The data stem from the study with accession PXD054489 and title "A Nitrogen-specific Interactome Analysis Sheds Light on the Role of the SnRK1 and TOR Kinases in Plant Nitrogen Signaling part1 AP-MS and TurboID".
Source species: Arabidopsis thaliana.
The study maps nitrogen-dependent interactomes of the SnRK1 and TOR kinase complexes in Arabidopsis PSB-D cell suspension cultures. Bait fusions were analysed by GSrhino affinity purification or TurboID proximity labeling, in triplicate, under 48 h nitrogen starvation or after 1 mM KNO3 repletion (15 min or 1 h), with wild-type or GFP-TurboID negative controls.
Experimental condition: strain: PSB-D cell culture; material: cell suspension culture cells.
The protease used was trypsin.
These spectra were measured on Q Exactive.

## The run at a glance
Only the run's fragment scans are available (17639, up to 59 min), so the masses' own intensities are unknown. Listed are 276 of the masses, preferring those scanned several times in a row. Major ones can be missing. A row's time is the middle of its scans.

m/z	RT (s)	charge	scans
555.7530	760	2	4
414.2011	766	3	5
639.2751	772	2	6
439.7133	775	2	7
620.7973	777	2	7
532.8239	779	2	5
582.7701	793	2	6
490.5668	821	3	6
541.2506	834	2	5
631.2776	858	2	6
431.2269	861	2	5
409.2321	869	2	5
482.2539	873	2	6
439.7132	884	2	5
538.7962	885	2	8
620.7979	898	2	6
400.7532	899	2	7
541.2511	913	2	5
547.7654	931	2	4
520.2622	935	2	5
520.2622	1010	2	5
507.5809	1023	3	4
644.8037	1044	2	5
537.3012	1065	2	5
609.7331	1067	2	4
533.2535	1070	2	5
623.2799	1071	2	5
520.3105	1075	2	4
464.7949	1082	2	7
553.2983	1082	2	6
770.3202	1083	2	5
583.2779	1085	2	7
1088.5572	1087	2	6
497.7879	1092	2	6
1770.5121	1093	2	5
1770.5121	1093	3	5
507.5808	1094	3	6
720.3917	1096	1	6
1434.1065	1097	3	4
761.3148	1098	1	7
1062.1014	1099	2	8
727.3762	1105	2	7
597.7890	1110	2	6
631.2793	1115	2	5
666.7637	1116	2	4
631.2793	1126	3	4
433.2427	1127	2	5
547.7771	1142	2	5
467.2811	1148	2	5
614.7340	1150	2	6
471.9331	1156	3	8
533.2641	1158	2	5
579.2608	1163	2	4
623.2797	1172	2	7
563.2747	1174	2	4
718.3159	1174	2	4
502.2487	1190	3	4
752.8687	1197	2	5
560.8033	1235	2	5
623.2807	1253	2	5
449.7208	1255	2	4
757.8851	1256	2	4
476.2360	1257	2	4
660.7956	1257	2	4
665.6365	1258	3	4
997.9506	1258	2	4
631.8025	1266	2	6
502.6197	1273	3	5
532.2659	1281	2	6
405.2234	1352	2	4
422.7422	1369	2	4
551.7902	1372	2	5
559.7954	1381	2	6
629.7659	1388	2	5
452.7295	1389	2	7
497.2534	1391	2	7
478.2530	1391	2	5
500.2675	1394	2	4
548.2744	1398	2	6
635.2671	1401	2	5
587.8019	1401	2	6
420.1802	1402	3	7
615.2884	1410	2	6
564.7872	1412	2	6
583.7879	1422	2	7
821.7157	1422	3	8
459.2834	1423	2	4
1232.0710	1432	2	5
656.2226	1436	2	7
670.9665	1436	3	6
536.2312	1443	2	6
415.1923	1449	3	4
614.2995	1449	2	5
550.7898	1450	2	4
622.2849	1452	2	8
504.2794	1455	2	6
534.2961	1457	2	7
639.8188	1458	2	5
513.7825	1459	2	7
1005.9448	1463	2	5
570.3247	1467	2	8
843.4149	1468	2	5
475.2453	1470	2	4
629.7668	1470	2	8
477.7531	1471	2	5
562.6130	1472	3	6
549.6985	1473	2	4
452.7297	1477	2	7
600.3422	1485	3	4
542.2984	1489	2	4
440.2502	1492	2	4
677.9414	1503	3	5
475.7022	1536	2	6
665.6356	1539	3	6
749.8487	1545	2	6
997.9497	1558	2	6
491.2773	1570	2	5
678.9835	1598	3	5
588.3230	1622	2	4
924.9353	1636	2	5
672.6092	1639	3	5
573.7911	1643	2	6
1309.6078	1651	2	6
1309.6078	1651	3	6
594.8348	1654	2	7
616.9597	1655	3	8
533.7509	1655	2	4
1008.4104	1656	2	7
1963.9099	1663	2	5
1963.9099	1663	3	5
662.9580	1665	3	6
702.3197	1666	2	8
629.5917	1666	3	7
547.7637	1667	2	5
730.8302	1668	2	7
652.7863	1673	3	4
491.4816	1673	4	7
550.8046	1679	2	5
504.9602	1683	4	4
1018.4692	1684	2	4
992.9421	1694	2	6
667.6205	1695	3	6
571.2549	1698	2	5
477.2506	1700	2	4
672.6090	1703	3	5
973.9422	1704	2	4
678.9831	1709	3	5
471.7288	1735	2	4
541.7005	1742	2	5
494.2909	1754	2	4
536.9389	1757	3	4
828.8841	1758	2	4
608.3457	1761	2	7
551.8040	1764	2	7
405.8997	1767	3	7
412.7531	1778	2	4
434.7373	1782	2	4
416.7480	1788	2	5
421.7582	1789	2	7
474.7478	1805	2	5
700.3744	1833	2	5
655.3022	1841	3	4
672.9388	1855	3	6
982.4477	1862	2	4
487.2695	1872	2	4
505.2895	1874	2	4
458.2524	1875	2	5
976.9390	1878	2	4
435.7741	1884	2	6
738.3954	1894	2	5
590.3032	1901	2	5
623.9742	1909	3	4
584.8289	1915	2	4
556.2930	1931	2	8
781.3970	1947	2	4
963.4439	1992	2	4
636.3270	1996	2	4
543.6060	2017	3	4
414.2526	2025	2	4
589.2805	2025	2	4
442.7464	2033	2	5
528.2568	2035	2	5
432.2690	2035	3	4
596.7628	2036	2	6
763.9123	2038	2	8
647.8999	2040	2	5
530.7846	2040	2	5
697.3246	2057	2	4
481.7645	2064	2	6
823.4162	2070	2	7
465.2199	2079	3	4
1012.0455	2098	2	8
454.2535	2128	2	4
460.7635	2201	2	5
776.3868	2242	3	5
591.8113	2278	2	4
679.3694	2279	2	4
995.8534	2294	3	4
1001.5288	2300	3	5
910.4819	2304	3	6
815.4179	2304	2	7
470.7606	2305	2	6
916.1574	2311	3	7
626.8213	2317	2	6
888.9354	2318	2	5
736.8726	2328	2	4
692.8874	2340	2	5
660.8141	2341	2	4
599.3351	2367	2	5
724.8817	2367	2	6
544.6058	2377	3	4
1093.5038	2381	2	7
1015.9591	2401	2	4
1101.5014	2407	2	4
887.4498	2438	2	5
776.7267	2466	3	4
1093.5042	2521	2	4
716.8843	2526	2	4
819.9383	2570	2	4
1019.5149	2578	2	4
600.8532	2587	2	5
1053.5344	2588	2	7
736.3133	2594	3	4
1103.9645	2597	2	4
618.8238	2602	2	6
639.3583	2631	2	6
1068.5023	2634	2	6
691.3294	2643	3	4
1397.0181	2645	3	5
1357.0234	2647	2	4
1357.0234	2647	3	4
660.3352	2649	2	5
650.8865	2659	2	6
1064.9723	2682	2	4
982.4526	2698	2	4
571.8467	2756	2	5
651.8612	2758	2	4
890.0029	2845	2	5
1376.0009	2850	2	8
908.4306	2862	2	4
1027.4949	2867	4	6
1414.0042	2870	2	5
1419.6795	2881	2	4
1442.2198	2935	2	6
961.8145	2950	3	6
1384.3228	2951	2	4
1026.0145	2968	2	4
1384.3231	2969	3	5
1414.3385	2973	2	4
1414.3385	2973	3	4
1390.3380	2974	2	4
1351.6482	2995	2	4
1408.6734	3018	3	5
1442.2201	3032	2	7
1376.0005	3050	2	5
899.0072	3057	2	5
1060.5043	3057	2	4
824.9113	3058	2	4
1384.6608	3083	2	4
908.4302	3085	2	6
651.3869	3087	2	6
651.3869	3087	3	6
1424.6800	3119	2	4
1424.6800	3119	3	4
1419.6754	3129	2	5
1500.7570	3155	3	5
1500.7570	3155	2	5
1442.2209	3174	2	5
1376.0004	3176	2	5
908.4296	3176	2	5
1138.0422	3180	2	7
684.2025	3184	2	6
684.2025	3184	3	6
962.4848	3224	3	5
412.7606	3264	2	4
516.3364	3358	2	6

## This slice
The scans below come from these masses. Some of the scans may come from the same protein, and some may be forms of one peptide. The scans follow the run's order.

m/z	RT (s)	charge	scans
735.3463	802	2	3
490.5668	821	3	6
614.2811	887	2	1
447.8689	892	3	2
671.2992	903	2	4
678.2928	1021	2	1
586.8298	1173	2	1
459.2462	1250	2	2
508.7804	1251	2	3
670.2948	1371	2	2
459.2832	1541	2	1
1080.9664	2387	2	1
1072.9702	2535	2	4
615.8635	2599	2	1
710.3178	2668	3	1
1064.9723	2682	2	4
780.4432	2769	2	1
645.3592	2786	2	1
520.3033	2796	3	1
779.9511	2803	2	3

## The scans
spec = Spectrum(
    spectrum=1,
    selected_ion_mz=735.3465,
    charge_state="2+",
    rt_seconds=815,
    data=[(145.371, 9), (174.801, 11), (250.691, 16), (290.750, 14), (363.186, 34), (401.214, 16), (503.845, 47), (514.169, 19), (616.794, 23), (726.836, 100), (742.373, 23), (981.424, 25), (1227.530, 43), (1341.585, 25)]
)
Rank 1: KNTGPDDHEISEK [90%]
From: Acetyl-CoA carboxylase 2 (ACC2, F4I1L3)
Fragment matches: 363.186 -> y3 +SEK | 742.373 -> y6 +HEI | 1227.530 -> y11 | 1341.585 -> y12 +N | 401.214 -> b4 | 726.836 -> parent-17(2+)

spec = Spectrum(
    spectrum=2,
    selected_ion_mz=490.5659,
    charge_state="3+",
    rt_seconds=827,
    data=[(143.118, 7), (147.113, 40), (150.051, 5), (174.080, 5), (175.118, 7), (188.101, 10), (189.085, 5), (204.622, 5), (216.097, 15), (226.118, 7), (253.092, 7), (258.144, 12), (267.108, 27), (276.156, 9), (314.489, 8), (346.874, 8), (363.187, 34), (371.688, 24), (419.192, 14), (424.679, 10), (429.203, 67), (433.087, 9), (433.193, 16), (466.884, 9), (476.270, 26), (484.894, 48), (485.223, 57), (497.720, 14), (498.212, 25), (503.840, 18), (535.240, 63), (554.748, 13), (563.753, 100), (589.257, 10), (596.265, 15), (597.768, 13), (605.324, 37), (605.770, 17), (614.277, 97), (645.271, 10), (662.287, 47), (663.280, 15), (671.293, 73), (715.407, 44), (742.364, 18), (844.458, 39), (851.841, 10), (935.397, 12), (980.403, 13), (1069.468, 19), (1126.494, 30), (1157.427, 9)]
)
Rank 1: KNTGPDDHEISEK [99%]
From: Acetyl-CoA carboxylase 2 (ACC2, F4I1L3)
Fragment matches: 147.113 -> y1 +K | 276.156 -> y2 +E | 363.187 -> y3 +S | 476.270 -> y4 +I | 605.324 -> y5 +E | 742.364 -> y6 +H | 371.688 -> y6(2+) | 429.203 -> y7(2+) +D | 1069.468 -> y9 +PD | 535.240 -> y9(2+) | 1126.494 -> y10 +G | 563.753 -> y10(2+) | 614.277 -> y11(2+) +T | 671.293 -> y12(2+) +N | 433.193 -> b8(2+) | 497.720 -> b9(2+) +E | 597.768 -> b11(2+) +IS | 662.287 -> b12(2+) +E | 258.144 -> y2-18 | 554.748 -> y10-18(2+) | 605.770 -> y11-17(2+) | 226.118 -> b2-17 | 596.265 -> b6-17 | 424.679 -> b8-17(2+) | 589.257 -> b11-17(2+) | 484.894 -> parent-17(3+) | 188.101 -> int NT-28 | 216.097 -> int NT | 253.092 -> int DH | 267.108 -> int HE

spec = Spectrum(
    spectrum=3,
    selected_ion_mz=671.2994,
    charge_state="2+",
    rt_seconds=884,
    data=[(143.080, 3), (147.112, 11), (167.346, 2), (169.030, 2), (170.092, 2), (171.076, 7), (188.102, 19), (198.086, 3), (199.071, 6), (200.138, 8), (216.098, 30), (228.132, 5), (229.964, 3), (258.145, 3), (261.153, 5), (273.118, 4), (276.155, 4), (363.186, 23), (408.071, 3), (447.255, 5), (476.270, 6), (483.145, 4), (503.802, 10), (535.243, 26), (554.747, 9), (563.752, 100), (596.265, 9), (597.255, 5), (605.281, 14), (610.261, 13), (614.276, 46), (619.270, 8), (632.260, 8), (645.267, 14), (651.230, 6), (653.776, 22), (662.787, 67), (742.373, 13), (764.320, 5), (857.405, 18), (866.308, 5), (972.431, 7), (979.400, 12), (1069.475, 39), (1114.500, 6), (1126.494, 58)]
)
Compared with scan 2, the neutral mass is about 128.09 Da lighter. Recurring here: scan 2's y3, y4, y6, y9, y9(2+), y10, y10(2+) and y11(2+).
Rank 1: NTGPDDHEISEK [99%]
From: Acetyl-CoA carboxylase 2 (ACC2, F4I1L3)
Fragment matches: 147.112 -> y1 +K | 276.155 -> y2 +E | 363.186 -> y3 +S | 476.270 -> y4 +I | 742.373 -> y6 +HE | 857.405 -> y7 +D | 972.431 -> y8 +D | 1069.475 -> y9 +P | 535.243 -> y9(2+) | 1126.494 -> y10 +G | 563.752 -> y10(2+) | 614.276 -> y11(2+) +T | 216.098 -> b2 +NT | 273.118 -> b3 +G | 979.400 -> b9 | 258.145 -> y2-18 | 554.747 -> y10-18(2+) | 198.086 -> b2-18 | 199.071 -> b2-17 | 188.102 -> a2 | 662.787 -> parent-17(2+)

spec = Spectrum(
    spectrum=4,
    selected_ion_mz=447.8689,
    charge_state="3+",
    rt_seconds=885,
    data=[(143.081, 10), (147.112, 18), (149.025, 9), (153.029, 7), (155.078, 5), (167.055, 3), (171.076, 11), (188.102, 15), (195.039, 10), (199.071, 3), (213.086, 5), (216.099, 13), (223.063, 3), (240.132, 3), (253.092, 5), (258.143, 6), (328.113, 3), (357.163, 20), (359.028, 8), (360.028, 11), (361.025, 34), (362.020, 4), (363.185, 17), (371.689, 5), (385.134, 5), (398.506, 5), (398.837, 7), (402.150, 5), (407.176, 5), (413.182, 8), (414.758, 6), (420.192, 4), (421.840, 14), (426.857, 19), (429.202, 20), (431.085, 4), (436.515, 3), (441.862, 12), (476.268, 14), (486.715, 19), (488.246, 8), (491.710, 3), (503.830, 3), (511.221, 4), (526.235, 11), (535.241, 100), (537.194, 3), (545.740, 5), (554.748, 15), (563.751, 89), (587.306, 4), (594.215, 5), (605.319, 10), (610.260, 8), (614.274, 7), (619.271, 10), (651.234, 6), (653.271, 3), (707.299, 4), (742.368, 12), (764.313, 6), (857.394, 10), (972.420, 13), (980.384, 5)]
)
The same neutral mass as scan 3, in a different charge state and at about the same time. The peaks in common include that scan's y3, y4, y6, y7, y8, y9(2+), y10(2+) and y11(2+).
Rank 1: NTGPDDHEISEK [99%]
From: Acetyl-CoA carboxylase 2 (ACC2, F4I1L3)
Fragment matches: 147.112 -> y1 +K | 363.185 -> y3 +SE | 476.268 -> y4 +I | 742.368 -> y6 +HE | 371.689 -> y6(2+) | 857.394 -> y7 +D | 429.202 -> y7(2+) | 972.420 -> y8 +D | 486.715 -> y8(2+) | 535.241 -> y9(2+) +P | 357.163 -> y9(3+) | 563.751 -> y10(2+) +G | 614.274 -> y11(2+) +T | 216.099 -> b2 +NT | 258.143 -> y2-18 | 587.306 -> y5-18 | 420.192 -> y7-18(2+) | 526.235 -> y9-18(2+) | 554.748 -> y10-18(2+) | 199.071 -> b2-17 | 188.102 -> a2 | 441.862 -> parent-18(3+) | 213.086 -> int PD | 253.092 -> int DH | 328.113 -> int PDD | 385.134 -> int GPDD | 594.215 -> int PDDHE | 707.299 -> int PDDHEI

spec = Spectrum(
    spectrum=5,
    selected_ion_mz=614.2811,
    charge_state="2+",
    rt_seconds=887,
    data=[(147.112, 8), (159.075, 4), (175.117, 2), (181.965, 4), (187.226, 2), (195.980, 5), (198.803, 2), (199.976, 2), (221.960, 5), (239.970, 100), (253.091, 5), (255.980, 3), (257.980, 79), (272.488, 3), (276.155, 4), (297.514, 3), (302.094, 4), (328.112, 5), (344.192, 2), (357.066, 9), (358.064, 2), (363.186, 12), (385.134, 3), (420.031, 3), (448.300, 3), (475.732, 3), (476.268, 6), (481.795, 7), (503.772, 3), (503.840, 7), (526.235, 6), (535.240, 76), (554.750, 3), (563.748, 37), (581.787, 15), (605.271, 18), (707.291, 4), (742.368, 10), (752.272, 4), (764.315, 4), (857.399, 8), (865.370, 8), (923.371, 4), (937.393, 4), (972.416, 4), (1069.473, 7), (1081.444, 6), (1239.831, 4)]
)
Against scan 3, this peptide measures about 114.04 Da lighter. The peaks in common include that scan's y3, y4, y6, y7, y8, y9, y9(2+) and y10(2+). Moved by the same mass: scan 3's b3 to 159.075 (b2 here), b9 to 865.370 (b8 here).
Rank 1: TGPDDHEISEK [90%]
From: Acetyl-CoA carboxylase 2 (ACC2, F4I1L3)
Fragment matches: 147.112 -> y1 +K | 276.155 -> y2 +E | 363.186 -> y3 +S | 476.268 -> y4 +I | 742.368 -> y6 +HE | 857.399 -> y7 +D | 972.416 -> y8 +D | 1069.473 -> y9 +P | 535.240 -> y9(2+) | 563.748 -> y10(2+) +G | 159.075 -> b2 +TG | 752.272 -> b7 | 865.370 -> b8 +I | 1081.444 -> b10 +SE | 526.235 -> y9-18(2+) | 554.750 -> y10-18(2+) | 605.271 -> parent-18(2+) | 253.091 -> int DH | 328.112 -> int PDD | 385.134 -> int GPDD | 707.291 -> int PDDHEI

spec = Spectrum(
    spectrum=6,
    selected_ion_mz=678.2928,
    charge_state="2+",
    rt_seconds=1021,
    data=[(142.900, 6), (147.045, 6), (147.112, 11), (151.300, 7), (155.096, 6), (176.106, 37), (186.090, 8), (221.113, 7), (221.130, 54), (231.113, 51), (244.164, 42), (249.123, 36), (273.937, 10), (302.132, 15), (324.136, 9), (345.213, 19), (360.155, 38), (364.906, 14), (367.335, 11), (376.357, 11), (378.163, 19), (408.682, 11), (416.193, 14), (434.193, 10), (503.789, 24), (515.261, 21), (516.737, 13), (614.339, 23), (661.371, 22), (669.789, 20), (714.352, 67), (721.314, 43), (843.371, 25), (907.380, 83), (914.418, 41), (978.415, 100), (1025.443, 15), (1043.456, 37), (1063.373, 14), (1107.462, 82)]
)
Rank 1: FTEAGENM[Oxidation]DTPK [99%]
From: Acetyl-CoA carboxylase 2 (ACC2, F4I1L3)
Fragment matches: 147.112 -> y1 +K | 244.164 -> y2 +P | 345.213 -> y3 +T | 721.314 -> y6 +NM[Oxidation]D | 907.380 -> y8 +GE | 978.415 -> y9 +A | 1107.462 -> y10 +E | 249.123 -> b2 +FT | 378.163 -> b3 +E | 914.418 -> y9-64 | 1043.456 -> y10-64 | 231.113 -> b2-18 | 360.155 -> b3-18 | 221.130 -> a2 | 669.789 -> parent-17(2+) | 302.132 -> int TEA

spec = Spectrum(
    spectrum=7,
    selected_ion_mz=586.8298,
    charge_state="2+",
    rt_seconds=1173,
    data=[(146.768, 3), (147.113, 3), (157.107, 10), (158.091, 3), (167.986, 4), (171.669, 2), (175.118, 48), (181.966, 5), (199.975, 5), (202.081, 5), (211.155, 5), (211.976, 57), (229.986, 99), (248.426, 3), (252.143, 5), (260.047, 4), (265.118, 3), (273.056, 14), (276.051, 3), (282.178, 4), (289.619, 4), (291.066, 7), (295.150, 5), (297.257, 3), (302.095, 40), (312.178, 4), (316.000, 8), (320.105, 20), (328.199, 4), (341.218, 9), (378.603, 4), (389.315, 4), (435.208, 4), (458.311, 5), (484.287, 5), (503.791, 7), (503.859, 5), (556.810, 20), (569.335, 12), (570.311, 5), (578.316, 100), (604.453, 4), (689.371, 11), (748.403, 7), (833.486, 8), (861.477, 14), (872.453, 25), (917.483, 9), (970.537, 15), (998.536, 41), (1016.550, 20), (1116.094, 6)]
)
Rank 1: RVVETYIHR [99%]
From: Acetyl-CoA carboxylase 2 (ACC2, F4I1L3)
Fragment matches: 175.118 -> y1 +R | 312.178 -> y2 +H | 689.371 -> y5 +TYI | 917.483 -> y7 +VE | 1016.550 -> y8 +V | 484.287 -> b4 | 748.403 -> b6 +TY | 861.477 -> b7 +I | 998.536 -> b8 +H | 157.107 -> y1-18 | 158.091 -> y1-17 | 295.150 -> y2-17 | 570.311 -> y4-18 | 833.486 -> a7 | 578.316 -> parent-17(2+)

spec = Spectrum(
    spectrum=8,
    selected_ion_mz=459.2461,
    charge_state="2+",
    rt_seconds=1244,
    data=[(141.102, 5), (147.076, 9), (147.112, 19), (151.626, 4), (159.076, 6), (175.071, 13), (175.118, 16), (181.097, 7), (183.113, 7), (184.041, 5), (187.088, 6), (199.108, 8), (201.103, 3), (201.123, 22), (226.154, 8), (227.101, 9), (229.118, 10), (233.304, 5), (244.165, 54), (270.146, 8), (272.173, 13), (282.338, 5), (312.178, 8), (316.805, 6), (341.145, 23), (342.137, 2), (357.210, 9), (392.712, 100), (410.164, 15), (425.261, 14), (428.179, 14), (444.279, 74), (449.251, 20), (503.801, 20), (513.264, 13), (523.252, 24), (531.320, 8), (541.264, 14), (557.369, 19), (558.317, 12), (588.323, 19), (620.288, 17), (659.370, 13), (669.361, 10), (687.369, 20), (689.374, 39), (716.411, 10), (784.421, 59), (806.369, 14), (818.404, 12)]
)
Compared with scan 7, this peptide measures about 255.17 Da lighter. Recurring here: that scan's y1, y2 and y5. Moved by the same mass: scan 7's b4 to 229.118 (b2 here).
Rank 1: VETYIHR [99%]
From: Acetyl-CoA carboxylase 2 (ACC2, F4I1L3)
Fragment matches: 175.118 -> y1 +R | 312.178 -> y2 +H | 425.261 -> y3 +I | 588.323 -> y4 +Y | 689.374 -> y5 +T | 818.404 -> y6 +E | 229.118 -> b2 +VE | 201.123 -> a2

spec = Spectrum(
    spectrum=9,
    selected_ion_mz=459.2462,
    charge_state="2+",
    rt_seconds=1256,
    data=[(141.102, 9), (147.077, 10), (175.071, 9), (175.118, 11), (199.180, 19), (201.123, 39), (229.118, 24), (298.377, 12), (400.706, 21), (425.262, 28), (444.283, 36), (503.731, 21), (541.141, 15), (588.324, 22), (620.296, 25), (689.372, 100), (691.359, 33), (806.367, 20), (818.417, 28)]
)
Same precursor as scan 8 and at about the same time. The peaks in common include that scan's b2, y1, y3, y4, y5 and y6.
Rank 1: VETYIHR [99%]
From: Acetyl-CoA carboxylase 2 (ACC2, F4I1L3)
Fragment matches: 175.118 -> y1 +R | 425.262 -> y3 +IH | 588.324 -> y4 +Y | 689.372 -> y5 +T | 818.417 -> y6 +E | 229.118 -> b2 +VE | 400.706 -> y6-18(2+) | 201.123 -> a2

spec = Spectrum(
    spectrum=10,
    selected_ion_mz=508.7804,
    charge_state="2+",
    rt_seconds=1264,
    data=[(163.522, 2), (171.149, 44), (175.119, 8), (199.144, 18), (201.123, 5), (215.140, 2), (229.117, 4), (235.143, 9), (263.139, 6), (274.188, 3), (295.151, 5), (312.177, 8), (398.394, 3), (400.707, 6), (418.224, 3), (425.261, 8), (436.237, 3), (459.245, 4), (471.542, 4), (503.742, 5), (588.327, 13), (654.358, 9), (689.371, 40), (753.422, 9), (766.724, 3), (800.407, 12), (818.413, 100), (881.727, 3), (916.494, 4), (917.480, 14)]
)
Relative to scan 9, the neutral mass is about 99.07 Da heavier. Recurring here: scan 9's y1, y3, y4, y5 and y6.
Rank 1: VVETYIHR [99%]
From: Acetyl-CoA carboxylase 2 (ACC2, F4I1L3)
Fragment matches: 175.119 -> y1 +R | 312.177 -> y2 +H | 425.261 -> y3 +I | 588.327 -> y4 +Y | 689.371 -> y5 +T | 818.413 -> y6 +E | 917.480 -> y7 +V | 459.245 -> y7(2+) | 199.144 -> b2 +VV | 295.151 -> y2-17 | 800.407 -> y6-18 | 400.707 -> y6-18(2+) | 171.149 -> a2 | 201.123 -> int VE-28 | 229.117 -> int VE

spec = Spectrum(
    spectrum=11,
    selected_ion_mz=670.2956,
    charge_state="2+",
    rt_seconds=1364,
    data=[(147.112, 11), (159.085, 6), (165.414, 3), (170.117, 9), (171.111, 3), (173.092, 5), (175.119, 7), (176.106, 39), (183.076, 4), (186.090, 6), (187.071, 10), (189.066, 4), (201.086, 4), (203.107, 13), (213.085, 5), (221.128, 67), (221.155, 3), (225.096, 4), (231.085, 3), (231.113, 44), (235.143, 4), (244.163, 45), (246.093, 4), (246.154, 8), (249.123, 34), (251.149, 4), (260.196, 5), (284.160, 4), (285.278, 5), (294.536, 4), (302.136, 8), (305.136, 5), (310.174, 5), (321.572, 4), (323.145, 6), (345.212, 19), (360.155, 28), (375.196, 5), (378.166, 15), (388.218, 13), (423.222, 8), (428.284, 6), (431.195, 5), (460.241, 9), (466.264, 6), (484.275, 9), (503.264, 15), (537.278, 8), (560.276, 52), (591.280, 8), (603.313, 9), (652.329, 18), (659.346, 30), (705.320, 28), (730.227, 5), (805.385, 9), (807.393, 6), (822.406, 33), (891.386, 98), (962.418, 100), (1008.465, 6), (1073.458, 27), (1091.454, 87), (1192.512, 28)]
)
Compared with scan 6, the neutral mass is about 15.99 Da lighter. Shared peaks include that scan's b2, b3, y1, y2 and y3. Moved by the same mass: scan 6's y6 to 705.320, y8 to 891.386, y9 to 962.418, y10 to 1091.454.
Rank 1: FTEAGENMDTPK [99%]
From: Acetyl-CoA carboxylase 2 (ACC2, F4I1L3)
Fragment matches: 147.112 -> y1 +K | 244.163 -> y2 +P | 345.212 -> y3 +T | 460.241 -> y4 +D | 591.280 -> y5 +M | 705.320 -> y6 +N | 891.386 -> y8 +GE | 962.418 -> y9 +A | 1091.454 -> y10 +E | 1192.512 -> y11 +T | 249.123 -> b2 +FT | 378.166 -> b3 +E | 1073.458 -> y10-18 | 231.113 -> b2-18 | 360.155 -> b3-18 | 431.195 -> b4-18 | 221.128 -> a2 | 173.092 -> int EA-28 | 183.076 -> int EA-18 | 187.071 -> int GE | 201.086 -> int EA | 302.136 -> int TEA

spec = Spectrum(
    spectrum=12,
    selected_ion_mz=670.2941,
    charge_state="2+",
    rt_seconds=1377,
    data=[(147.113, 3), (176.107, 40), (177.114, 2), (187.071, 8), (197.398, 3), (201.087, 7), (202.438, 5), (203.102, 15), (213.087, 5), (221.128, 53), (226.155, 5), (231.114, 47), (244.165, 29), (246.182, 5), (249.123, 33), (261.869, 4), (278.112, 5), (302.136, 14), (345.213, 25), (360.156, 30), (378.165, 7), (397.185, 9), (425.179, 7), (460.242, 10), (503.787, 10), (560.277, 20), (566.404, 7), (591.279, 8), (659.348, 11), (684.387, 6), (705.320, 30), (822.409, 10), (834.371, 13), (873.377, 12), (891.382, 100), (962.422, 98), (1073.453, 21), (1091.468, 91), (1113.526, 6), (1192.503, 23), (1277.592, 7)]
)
The same precursor as scan 11 and at about the same time. Recurring here: that scan's y3, y4, y5, y6, y8, y9, y10 and y11.
Rank 1: FTEAGENMDTPK [99%]
From: Acetyl-CoA carboxylase 2 (ACC2, F4I1L3)
Fragment matches: 147.113 -> y1 +K | 244.165 -> y2 +P | 345.213 -> y3 +T | 460.242 -> y4 +D | 591.279 -> y5 +M | 705.320 -> y6 +N | 834.371 -> y7 +E | 891.382 -> y8 +G | 962.422 -> y9 +A | 1091.468 -> y10 +E | 1192.503 -> y11 +T | 249.123 -> b2 +FT | 378.165 -> b3 +E | 226.155 -> y2-18 | 873.377 -> y8-18 | 1073.453 -> y10-18 | 231.114 -> b2-18 | 360.156 -> b3-18 | 221.128 -> a2 | 187.071 -> int GE | 201.087 -> int EA | 302.136 -> int TEA

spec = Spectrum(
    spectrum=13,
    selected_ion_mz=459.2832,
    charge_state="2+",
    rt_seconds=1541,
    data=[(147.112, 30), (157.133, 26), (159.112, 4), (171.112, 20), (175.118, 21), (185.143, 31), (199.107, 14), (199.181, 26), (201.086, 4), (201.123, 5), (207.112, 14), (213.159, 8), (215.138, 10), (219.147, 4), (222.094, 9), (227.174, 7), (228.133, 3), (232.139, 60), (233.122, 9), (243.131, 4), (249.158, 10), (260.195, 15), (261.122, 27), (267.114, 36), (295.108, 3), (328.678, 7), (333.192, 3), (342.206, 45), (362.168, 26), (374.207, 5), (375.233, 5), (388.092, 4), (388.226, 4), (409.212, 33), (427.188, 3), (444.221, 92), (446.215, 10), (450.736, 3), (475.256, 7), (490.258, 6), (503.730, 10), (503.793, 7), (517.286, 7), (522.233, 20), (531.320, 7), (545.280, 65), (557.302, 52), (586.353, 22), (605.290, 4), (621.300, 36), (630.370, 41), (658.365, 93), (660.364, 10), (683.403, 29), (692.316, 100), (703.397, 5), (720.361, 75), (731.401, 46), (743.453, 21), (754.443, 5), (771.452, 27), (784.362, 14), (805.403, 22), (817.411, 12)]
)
Rank 1: RGTMVIIK [45%]
From: Acetyl-CoA carboxylase 2 (ACC2, F4I1L3), if the peptide is right
Fragment matches: 147.112 -> y1 +K | 260.195 -> y2 +I | 446.215 -> b4 | 545.280 -> b5 +V | 658.365 -> b6 +I | 771.452 -> b7 +I | 586.353 -> y5-17 | 517.286 -> a5 | 630.370 -> a6 | 743.453 -> a7

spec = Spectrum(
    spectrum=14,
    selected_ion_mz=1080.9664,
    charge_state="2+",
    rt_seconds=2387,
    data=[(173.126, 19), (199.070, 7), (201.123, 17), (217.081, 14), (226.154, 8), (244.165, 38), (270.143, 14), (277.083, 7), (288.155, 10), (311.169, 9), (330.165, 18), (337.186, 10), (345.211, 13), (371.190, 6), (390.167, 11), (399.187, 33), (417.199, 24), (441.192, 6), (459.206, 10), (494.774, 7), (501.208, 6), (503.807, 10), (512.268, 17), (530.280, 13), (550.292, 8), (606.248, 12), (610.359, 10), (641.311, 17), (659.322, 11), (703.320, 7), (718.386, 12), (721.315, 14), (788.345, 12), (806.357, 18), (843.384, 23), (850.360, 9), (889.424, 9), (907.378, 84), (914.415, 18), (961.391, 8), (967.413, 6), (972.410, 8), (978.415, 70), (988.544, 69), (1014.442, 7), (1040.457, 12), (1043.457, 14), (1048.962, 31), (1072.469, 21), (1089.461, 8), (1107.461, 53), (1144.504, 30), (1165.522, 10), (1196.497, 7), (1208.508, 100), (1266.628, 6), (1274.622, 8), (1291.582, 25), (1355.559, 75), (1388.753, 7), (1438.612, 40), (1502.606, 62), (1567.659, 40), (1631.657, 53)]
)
Relative to scan 6, this peptide measures about 805.35 Da heavier. The peaks in common include scan 6's y2, y3, y6, y8, y9 and y10.
Rank 1: SLSELEM[Oxidation]FTEAGENM[Oxidation]DTPK [99%]
From: Acetyl-CoA carboxylase 2 (ACC2, F4I1L3)
Fragment matches: 244.165 -> y2 +PK | 345.211 -> y3 +T | 721.315 -> y6 +NM[Oxidation]D | 850.360 -> y7 +E | 907.378 -> y8 +G | 978.415 -> y9 +A | 1107.461 -> y10 +E | 1208.508 -> y11 +T | 1355.559 -> y12 +F | 1502.606 -> y13 +M[Oxidation] | 1631.657 -> y14 +E | 201.123 -> b2 +SL | 288.155 -> b3 +S | 417.199 -> b4 +E | 530.280 -> b5 +L | 659.322 -> b6 +E | 806.357 -> b7 +M[Oxidation] | 226.154 -> y2-18 | 843.384 -> y8-64 | 914.415 -> y9-64 | 961.391 -> y9-17 | 1043.457 -> y10-64 | 1144.504 -> y11-64 | 1291.582 -> y12-64 | 1438.612 -> y13-64 | 1567.659 -> y14-64 | 270.143 -> b3-18 | 399.187 -> b4-18 | 512.268 -> b5-18 | 641.311 -> b6-18 | 788.345 -> b7-18 | 889.424 -> b8-64 | 173.126 -> a2 | 1048.962 -> parent-64(2+) | 199.070 -> int SE-18 | 217.081 -> int SE | 277.083 -> int EM[Oxidation] | 330.165 -> int LSE | 390.167 -> int LEM[Oxidation] | 459.206 -> int SELE

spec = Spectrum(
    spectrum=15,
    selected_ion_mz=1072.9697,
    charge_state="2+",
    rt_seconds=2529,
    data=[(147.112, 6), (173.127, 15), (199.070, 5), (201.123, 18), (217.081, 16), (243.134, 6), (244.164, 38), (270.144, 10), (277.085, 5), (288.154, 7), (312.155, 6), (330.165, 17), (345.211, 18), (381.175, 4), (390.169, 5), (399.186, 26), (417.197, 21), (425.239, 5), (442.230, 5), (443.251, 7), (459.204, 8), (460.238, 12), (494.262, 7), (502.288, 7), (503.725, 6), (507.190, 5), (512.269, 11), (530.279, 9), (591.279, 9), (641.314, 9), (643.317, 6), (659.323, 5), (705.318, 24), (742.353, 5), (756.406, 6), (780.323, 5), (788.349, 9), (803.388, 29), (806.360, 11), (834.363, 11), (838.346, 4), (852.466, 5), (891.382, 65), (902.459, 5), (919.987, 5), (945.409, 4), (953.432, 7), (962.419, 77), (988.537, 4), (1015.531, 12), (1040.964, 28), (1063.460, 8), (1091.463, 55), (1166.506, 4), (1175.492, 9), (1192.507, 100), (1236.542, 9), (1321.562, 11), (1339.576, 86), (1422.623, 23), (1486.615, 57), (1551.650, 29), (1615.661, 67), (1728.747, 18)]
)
Against scan 14, the neutral mass is about 15.99 Da lighter. Shared peaks include scan 14's b2, b3, b4, b5, b6, b7, y2 and y3. Shifted by that mass: that scan's y6 to 705.318, y7 to 834.363, y8 to 891.382, y9 to 962.419, y10 to 1091.463.
Rank 1: SLSELEM[Oxidation]FTEAGENMDTPK [99%]
From: Acetyl-CoA carboxylase 2 (ACC2, F4I1L3)
Fragment matches: 147.112 -> y1 +K | 244.164 -> y2 +P | 345.211 -> y3 +T | 460.238 -> y4 +D | 591.279 -> y5 +M | 705.318 -> y6 +N | 834.363 -> y7 +E | 891.382 -> y8 +G | 962.419 -> y9 +A | 1091.463 -> y10 +E | 1192.507 -> y11 +T | 1339.576 -> y12 +F | 1486.615 -> y13 +M[Oxidation] | 1615.661 -> y14 +E | 1728.747 -> y15 +L | 201.123 -> b2 +SL | 288.154 -> b3 +S | 417.197 -> b4 +E | 530.279 -> b5 +L | 659.323 -> b6 +E | 806.360 -> b7 +M[Oxidation] | 953.432 -> b8 +F | 442.230 -> y4-18 | 1175.492 -> y11-17 | 1321.562 -> y12-18 | 1422.623 -> y13-64 | 1551.650 -> y14-64 | 270.144 -> b3-18 | 399.186 -> b4-18 | 512.269 -> b5-18 | 641.314 -> b6-18 | 788.349 -> b7-18 | 1236.542 -> b11-18 | 173.127 -> a2 | 502.288 -> a5 | 1040.964 -> parent-64(2+) | 199.070 -> int SE-18 | 217.081 -> int SE | 243.134 -> int EL | 277.085 -> int EM[Oxidation] | 312.155 -> int LSE-18 | 330.165 -> int LSE | 390.169 -> int LEM[Oxidation] | 443.251 -> int LSEL | 459.204 -> int SELE

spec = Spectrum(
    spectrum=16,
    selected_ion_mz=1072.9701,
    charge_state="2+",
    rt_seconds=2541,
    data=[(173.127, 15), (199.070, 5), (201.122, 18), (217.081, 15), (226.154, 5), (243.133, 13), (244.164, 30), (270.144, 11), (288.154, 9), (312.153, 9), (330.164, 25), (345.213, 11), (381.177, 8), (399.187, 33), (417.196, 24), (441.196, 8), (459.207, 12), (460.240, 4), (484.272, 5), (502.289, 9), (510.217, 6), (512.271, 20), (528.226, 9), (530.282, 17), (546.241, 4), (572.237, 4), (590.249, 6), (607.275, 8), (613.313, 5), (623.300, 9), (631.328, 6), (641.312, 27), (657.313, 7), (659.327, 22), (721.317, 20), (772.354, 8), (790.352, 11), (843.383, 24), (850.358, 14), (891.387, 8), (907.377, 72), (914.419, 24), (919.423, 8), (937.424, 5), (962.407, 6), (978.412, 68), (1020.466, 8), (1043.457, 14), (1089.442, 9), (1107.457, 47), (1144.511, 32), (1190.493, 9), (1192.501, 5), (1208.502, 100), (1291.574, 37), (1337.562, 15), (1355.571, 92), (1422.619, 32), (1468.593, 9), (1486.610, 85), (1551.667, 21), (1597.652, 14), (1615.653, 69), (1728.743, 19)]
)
Same precursor as scan 15 and at about the same time. A modification may sit on another residue here, which would move the fragments between the two sites. The peaks in common include scan 15's b5, b6, y2, y3, y4, y13, y14 and y15.
Rank 1: SLSELEMFTEAGENM[Oxidation]DTPK [99%]
From: Acetyl-CoA carboxylase 2 (ACC2, F4I1L3)
Fragment matches: 244.164 -> y2 +PK | 345.213 -> y3 +T | 460.240 -> y4 +D | 607.275 -> y5 +M[Oxidation] | 721.317 -> y6 +N | 850.358 -> y7 +E | 907.377 -> y8 +G | 978.412 -> y9 +A | 1107.457 -> y10 +E | 1208.502 -> y11 +T | 1355.571 -> y12 +F | 1486.610 -> y13 +M | 1615.653 -> y14 +E | 1728.743 -> y15 +L | 201.122 -> b2 +SL | 288.154 -> b3 +S | 417.196 -> b4 +E | 530.282 -> b5 +L | 659.327 -> b6 +E | 790.352 -> b7 +M | 937.424 -> b8 +F | 226.154 -> y2-18 | 590.249 -> y5-17 | 657.313 -> y6-64 | 843.383 -> y8-64 | 914.419 -> y9-64 | 1043.457 -> y10-64 | 1089.442 -> y10-18 | 1144.511 -> y11-64 | 1190.493 -> y11-18 | 1291.574 -> y12-64 | 1337.562 -> y12-18 | 1422.619 -> y13-64 | 1468.593 -> y13-18 | 1597.652 -> y14-18 | 270.144 -> b3-18 | 399.187 -> b4-18 | 512.271 -> b5-18 | 641.312 -> b6-18 | 772.354 -> b7-18 | 919.423 -> b8-18 | 1020.466 -> b9-18 | 173.127 -> a2 | 631.328 -> a6 | 199.070 -> int SE-18 | 217.081 -> int SE | 243.133 -> int EL | 312.153 -> int LSE-18 | 330.164 -> int LSE | 459.207 -> int SELE

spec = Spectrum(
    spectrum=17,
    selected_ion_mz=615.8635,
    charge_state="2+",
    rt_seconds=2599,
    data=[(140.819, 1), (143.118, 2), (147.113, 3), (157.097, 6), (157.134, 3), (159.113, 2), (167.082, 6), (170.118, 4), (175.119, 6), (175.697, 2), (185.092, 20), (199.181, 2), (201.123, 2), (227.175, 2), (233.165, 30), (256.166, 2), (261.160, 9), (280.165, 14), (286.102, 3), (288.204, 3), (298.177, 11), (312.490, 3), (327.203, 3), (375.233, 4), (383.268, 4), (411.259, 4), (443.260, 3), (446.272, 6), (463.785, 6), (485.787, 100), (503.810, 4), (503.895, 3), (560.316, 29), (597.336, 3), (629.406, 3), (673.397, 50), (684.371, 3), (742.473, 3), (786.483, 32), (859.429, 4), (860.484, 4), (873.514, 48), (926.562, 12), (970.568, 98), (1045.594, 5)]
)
Rank 1: FLPSIINASLR [99%]
From: Acetyl-CoA carboxylase 2 (ACC2, F4I1L3)
Fragment matches: 175.119 -> y1 +R | 288.204 -> y2 +L | 375.233 -> y3 +S | 446.272 -> y4 +A | 560.316 -> y5 +N | 673.397 -> y6 +I | 786.483 -> y7 +I | 873.514 -> y8 +S | 970.568 -> y9 +P | 485.787 -> y9(2+) | 261.160 -> b2 +FL | 233.165 -> a2 | 157.097 -> int PS-28 | 167.082 -> int PS-18 | 185.092 -> int PS | 199.181 -> int II-28 | 201.123 -> int SI | 227.175 -> int II | 280.165 -> int LPS-18 | 298.177 -> int LPS | 411.259 -> int LPSI

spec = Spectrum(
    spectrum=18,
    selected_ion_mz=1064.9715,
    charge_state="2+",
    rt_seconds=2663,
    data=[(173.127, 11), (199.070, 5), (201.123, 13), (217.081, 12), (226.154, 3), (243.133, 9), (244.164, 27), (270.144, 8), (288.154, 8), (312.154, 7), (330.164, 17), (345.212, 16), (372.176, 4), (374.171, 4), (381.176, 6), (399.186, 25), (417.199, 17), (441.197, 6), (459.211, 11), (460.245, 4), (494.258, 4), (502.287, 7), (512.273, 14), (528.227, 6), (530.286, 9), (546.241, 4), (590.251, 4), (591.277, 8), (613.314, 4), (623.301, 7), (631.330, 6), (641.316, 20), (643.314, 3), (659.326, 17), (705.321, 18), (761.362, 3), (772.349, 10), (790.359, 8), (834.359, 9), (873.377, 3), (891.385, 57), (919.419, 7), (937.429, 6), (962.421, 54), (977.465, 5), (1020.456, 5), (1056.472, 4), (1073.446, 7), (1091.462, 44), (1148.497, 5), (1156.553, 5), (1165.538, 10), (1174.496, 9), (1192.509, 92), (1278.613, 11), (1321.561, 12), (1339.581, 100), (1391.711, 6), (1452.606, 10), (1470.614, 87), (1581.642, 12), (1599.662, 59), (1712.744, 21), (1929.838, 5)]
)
Compared with scan 15, this peptide measures about 16.00 Da lighter. Shared peaks include that scan's y5, y6, y7, y8, y9, y10, y11 and y12. Shifted by that mass: scan 15's b7 to 790.359, b8 to 937.429, y13 to 1470.614, y14 to 1599.662, y15 to 1712.744.
Rank 1: SLSELEMFTEAGENMDTPK [99%]
From: Acetyl-CoA carboxylase 2 (ACC2, F4I1L3)
Fragment matches: 244.164 -> y2 +PK | 345.212 -> y3 +T | 591.277 -> y5 +MD | 705.321 -> y6 +N | 834.359 -> y7 +E | 891.385 -> y8 +G | 962.421 -> y9 +A | 1091.462 -> y10 +E | 546.241 -> y10(2+) | 1192.509 -> y11 +T | 1339.581 -> y12 +F | 1470.614 -> y13 +M | 1599.662 -> y14 +E | 1712.744 -> y15 +L | 201.123 -> b2 +SL | 288.154 -> b3 +S | 417.199 -> b4 +E | 530.286 -> b5 +L | 659.326 -> b6 +E | 790.359 -> b7 +M | 937.429 -> b8 +F | 226.154 -> y2-18 | 873.377 -> y8-18 | 1073.446 -> y10-18 | 1174.496 -> y11-18 | 1321.561 -> y12-18 | 1452.606 -> y13-18 | 1581.642 -> y14-18 | 270.144 -> b3-18 | 399.186 -> b4-18 | 512.273 -> b5-18 | 641.316 -> b6-18 | 772.349 -> b7-18 | 919.419 -> b8-18 | 1020.456 -> b9-18 | 173.127 -> a2 | 502.287 -> a5 | 631.330 -> a6 | 199.070 -> int SE-18 | 217.081 -> int SE | 243.133 -> int EL | 312.154 -> int LSE-18 | 330.164 -> int LSE | 372.176 -> int ELE | 374.171 -> int LEM

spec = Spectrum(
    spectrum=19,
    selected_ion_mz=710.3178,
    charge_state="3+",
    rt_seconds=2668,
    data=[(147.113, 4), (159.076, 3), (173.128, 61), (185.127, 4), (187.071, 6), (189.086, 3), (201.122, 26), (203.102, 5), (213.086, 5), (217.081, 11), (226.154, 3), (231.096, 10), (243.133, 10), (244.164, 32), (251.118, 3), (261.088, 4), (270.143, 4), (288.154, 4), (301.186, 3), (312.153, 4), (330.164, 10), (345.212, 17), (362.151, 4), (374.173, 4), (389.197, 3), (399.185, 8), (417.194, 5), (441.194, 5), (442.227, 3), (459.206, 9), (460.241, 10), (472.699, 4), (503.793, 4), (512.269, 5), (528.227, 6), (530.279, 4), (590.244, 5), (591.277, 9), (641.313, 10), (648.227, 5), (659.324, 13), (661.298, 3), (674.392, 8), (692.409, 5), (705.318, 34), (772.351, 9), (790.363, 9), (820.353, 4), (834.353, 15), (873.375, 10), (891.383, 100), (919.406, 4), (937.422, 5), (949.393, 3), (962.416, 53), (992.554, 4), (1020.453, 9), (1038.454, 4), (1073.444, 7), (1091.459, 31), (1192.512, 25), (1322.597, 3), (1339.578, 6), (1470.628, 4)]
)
Same neutral mass as scan 18, at another charge and at about the same time. Recurring here: scan 18's y6, y7, y8, y9, y10, y11, y12 and y13.
Rank 1: SLSELEMFTEAGENMDTPK [99%]
From: Acetyl-CoA carboxylase 2 (ACC2, F4I1L3)
Fragment matches: 147.113 -> y1 +K | 244.164 -> y2 +P | 345.212 -> y3 +T | 460.241 -> y4 +D | 591.277 -> y5 +M | 705.318 -> y6 +N | 834.353 -> y7 +E | 891.383 -> y8 +G | 962.416 -> y9 +A | 1091.459 -> y10 +E | 1192.512 -> y11 +T | 1339.578 -> y12 +F | 1470.628 -> y13 +M | 201.122 -> b2 +SL | 288.154 -> b3 +S | 417.194 -> b4 +E | 530.279 -> b5 +L | 659.324 -> b6 +E | 790.363 -> b7 +M | 937.422 -> b8 +F | 226.154 -> y2-18 | 442.227 -> y4-18 | 873.375 -> y8-18 | 1073.444 -> y10-18 | 661.298 -> y12-18(2+) | 270.143 -> b3-18 | 399.185 -> b4-18 | 512.269 -> b5-18 | 641.313 -> b6-18 | 772.351 -> b7-18 | 919.406 -> b8-18 | 1020.453 -> b9-18 | 173.128 -> a2 | 159.076 -> int GE-28 | 187.071 -> int GE | 189.086 -> int SE-28 | 203.102 -> int TE-28 | 213.086 -> int TE-18 | 217.081 -> int SE | 231.096 -> int TE | 243.133 -> int EL | 261.088 -> int EM | 312.153 -> int LSE-18 | 330.164 -> int LSE | 374.173 -> int LEM | 459.206 -> int SELE

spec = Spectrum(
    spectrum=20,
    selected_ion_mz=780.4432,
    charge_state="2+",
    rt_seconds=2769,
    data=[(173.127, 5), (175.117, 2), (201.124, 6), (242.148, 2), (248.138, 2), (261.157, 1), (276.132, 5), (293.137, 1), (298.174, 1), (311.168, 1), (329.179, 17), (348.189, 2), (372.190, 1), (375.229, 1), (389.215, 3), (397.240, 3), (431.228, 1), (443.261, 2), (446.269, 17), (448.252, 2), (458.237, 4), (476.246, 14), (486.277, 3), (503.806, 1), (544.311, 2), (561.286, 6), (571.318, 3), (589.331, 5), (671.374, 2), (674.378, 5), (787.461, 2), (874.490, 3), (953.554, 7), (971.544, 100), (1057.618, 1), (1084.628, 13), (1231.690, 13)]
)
Relative to scan 17, the neutral mass is about 329.16 Da heavier. Recurring here: scan 17's y1, y3 and y4.
Rank 1: SLQFLPSIIN[Deamidated]ASLR [99%]
From: Acetyl-CoA carboxylase 2 (ACC2, F4I1L3)
Fragment matches: 175.117 -> y1 +R | 375.229 -> y3 +SL | 446.269 -> y4 +A | 674.378 -> y6 +IN[Deamidated] | 787.461 -> y7 +I | 874.490 -> y8 +S | 971.544 -> y9 +P | 486.277 -> y9(2+) | 1084.628 -> y10 +L | 1231.690 -> y11 +F | 201.124 -> b2 +SL | 329.179 -> b3 +Q | 476.246 -> b4 +F | 589.331 -> b5 +L | 671.374 -> y12-18(2+) | 311.168 -> b3-18 | 458.237 -> b4-18 | 571.318 -> b5-18 | 173.127 -> a2 | 448.252 -> a4 | 242.148 -> int LQ | 248.138 -> int QF-28 | 261.157 -> int FL | 276.132 -> int QF | 298.174 -> int LPS | 389.215 -> int LQF

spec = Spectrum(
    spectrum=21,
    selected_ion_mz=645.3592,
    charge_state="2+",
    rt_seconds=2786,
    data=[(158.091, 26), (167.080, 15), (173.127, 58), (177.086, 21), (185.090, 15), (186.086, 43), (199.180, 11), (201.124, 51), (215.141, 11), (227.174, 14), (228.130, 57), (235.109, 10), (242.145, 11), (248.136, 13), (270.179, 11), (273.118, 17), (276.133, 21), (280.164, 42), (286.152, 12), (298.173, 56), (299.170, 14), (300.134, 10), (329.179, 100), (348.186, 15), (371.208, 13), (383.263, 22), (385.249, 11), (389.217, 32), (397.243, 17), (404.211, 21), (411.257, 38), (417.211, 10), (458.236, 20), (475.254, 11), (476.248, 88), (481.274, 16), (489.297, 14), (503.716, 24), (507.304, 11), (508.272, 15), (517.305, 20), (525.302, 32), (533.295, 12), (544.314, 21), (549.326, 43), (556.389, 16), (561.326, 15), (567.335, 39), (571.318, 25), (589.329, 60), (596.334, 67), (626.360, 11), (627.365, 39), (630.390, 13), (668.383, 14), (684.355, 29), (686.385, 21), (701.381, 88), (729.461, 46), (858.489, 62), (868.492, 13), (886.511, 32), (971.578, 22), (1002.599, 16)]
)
Against scan 20, the neutral mass is about 270.17 Da lighter. Recurring here: scan 20's b2, b3, b4 and b5. Moved by the same mass: that scan's y6 to 404.211 (y4 here), y7 to 517.305 (y5 here), y9 to 701.381 (y7 here).
Rank 1: SLQFLPSIINAS [99%]
From: Acetyl-CoA carboxylase 2 (ACC2, F4I1L3)
Fragment matches: 177.086 -> y2 +AS | 404.211 -> y4 +IN | 517.305 -> y5 +I | 701.381 -> y7 +PS | 201.124 -> b2 +SL | 329.179 -> b3 +Q | 476.248 -> b4 +F | 589.329 -> b5 +L | 686.385 -> b6 +P | 886.511 -> b8 +SI | 273.118 -> y3-18 | 684.355 -> y7-17 | 458.236 -> b4-18 | 571.318 -> b5-18 | 668.383 -> b6-18 | 868.492 -> b8-18 | 173.127 -> a2 | 280.164 -> int LPS-18 | 298.173 -> int LPS | 299.170 -> int INA | 389.217 -> int LQF | 411.257 -> int LPSI | 525.302 -> int PSIIN | 596.334 -> int PSIINA

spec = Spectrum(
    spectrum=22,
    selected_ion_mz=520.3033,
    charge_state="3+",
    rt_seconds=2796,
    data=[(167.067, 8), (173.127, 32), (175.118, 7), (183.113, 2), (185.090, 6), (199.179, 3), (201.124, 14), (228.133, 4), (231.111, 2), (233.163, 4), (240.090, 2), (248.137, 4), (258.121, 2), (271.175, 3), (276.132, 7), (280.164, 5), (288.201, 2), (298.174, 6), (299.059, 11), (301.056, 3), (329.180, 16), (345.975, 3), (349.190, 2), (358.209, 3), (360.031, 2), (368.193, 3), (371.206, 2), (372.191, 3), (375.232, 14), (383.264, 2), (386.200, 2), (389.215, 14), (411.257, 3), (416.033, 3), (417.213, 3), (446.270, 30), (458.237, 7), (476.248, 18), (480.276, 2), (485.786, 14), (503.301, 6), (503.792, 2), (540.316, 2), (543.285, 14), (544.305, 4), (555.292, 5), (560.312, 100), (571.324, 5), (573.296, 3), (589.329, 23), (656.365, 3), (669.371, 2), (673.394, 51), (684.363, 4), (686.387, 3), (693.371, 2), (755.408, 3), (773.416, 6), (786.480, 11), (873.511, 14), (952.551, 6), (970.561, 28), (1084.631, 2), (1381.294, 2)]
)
Relative to scan 20, the neutral mass is about 0.98 Da lighter. Recurring here: scan 20's b2, b3, b4, b5, y1, y3 and y4. Shifted by that mass, divided by the ion's charge: scan 20's y6 to 673.394, y7 to 786.480, y8 to 873.511, y9 to 970.561, y9(2+) to 485.786.
Rank 1: SLQFLPSIINASLR [99%]
From: Acetyl-CoA carboxylase 2 (ACC2, F4I1L3)
Fragment matches: 175.118 -> y1 +R | 288.201 -> y2 +L | 375.232 -> y3 +S | 446.270 -> y4 +A | 560.312 -> y5 +N | 673.394 -> y6 +I | 786.480 -> y7 +I | 873.511 -> y8 +S | 970.561 -> y9 +P | 485.786 -> y9(2+) | 201.124 -> b2 +SL | 329.180 -> b3 +Q | 476.248 -> b4 +F | 589.329 -> b5 +L | 686.387 -> b6 +P | 773.416 -> b7 +S | 271.175 -> y2-17 | 358.209 -> y3-17 | 543.285 -> y5-17 | 656.365 -> y6-17 | 952.551 -> y9-18 | 183.113 -> b2-18 | 458.237 -> b4-18 | 571.324 -> b5-18 | 755.408 -> b7-18 | 173.127 -> a2 | 185.090 -> int PS | 228.133 -> int IN | 248.137 -> int QF-28 | 276.132 -> int QF | 280.164 -> int LPS-18 | 298.174 -> int LPS | 386.200 -> int INAS | 389.215 -> int LQF | 411.257 -> int LPSI

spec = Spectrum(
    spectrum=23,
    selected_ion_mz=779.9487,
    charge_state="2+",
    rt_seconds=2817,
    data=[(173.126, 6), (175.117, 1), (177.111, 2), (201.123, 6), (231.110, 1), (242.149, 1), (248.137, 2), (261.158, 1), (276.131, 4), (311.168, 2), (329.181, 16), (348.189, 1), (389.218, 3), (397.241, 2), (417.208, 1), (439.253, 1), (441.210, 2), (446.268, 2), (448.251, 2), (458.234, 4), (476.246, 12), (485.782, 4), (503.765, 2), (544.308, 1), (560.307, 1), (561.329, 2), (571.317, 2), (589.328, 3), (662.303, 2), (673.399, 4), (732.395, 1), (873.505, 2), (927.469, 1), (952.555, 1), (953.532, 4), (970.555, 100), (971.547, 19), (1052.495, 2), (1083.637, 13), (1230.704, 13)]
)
Same neutral mass as scan 22, at another charge and at about the same time. Shared peaks include that scan's b5, y1, y4, y5, y6, y8, y9 and y9(2+).
Rank 1: SLQFLPSIINASLR [99%]
From: Acetyl-CoA carboxylase 2 (ACC2, F4I1L3)
Fragment matches: 175.117 -> y1 +R | 446.268 -> y4 +ASL | 560.307 -> y5 +N | 673.399 -> y6 +I | 873.505 -> y8 +SI | 970.555 -> y9 +P | 485.782 -> y9(2+) | 1083.637 -> y10 +L | 1230.704 -> y11 +F | 201.123 -> b2 +SL | 329.181 -> b3 +Q | 476.246 -> b4 +F | 589.328 -> b5 +L | 952.555 -> y9-18 | 953.532 -> y9-17 | 311.168 -> b3-18 | 458.234 -> b4-18 | 571.317 -> b5-18 | 173.126 -> a2 | 448.251 -> a4 | 561.329 -> a5 | 242.149 -> int LQ | 248.137 -> int QF-28 | 261.158 -> int FL | 276.131 -> int QF

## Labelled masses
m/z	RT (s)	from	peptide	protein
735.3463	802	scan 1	KNTGPDDHEISEK	ACC2
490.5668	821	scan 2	KNTGPDDHEISEK	ACC2
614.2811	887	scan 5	TGPDDHEISEK	ACC2
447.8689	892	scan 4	NTGPDDHEISEK	ACC2
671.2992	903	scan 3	NTGPDDHEISEK	ACC2
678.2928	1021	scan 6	FTEAGENM[Oxidation]DTPK	ACC2
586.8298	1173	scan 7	RVVETYIHR	ACC2
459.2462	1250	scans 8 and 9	VETYIHR	ACC2
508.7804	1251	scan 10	VVETYIHR	ACC2
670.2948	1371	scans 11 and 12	FTEAGENMDTPK	ACC2
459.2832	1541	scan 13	RGTMVIIK (only a guess)	ACC2, if the peptide is right
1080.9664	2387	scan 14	SLSELEM[Oxidation]FTEAGENM[Oxidation]DTPK	ACC2
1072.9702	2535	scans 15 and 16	SLSELEMFTEAGENM[Oxidation]DTPK	ACC2
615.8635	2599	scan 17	FLPSIINASLR	ACC2
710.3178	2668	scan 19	SLSELEMFTEAGENMDTPK	ACC2
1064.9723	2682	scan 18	SLSELEMFTEAGENMDTPK	ACC2
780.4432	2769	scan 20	SLQFLPSIIN[Deamidated]ASLR	ACC2
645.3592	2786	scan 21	SLQFLPSIINAS	ACC2
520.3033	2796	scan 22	SLQFLPSIINASLR	ACC2
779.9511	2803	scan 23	SLQFLPSIINASLR	ACC2

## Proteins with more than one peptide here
- Scans 1, 2, 3, 4, 5, 6, 7, 8, 9, 10, 11, 12, 14, 15, 16, 17, 18, 19, 20, 21, 22 and 23: 11 peptides of Acetyl-CoA carboxylase 2 (ACC2, F4I1L3). These scans cover residues 1117-1135, 1172-1180, 1213-1225 and 1244-1257 of its 2355 residues. Scan 13 may belong here too.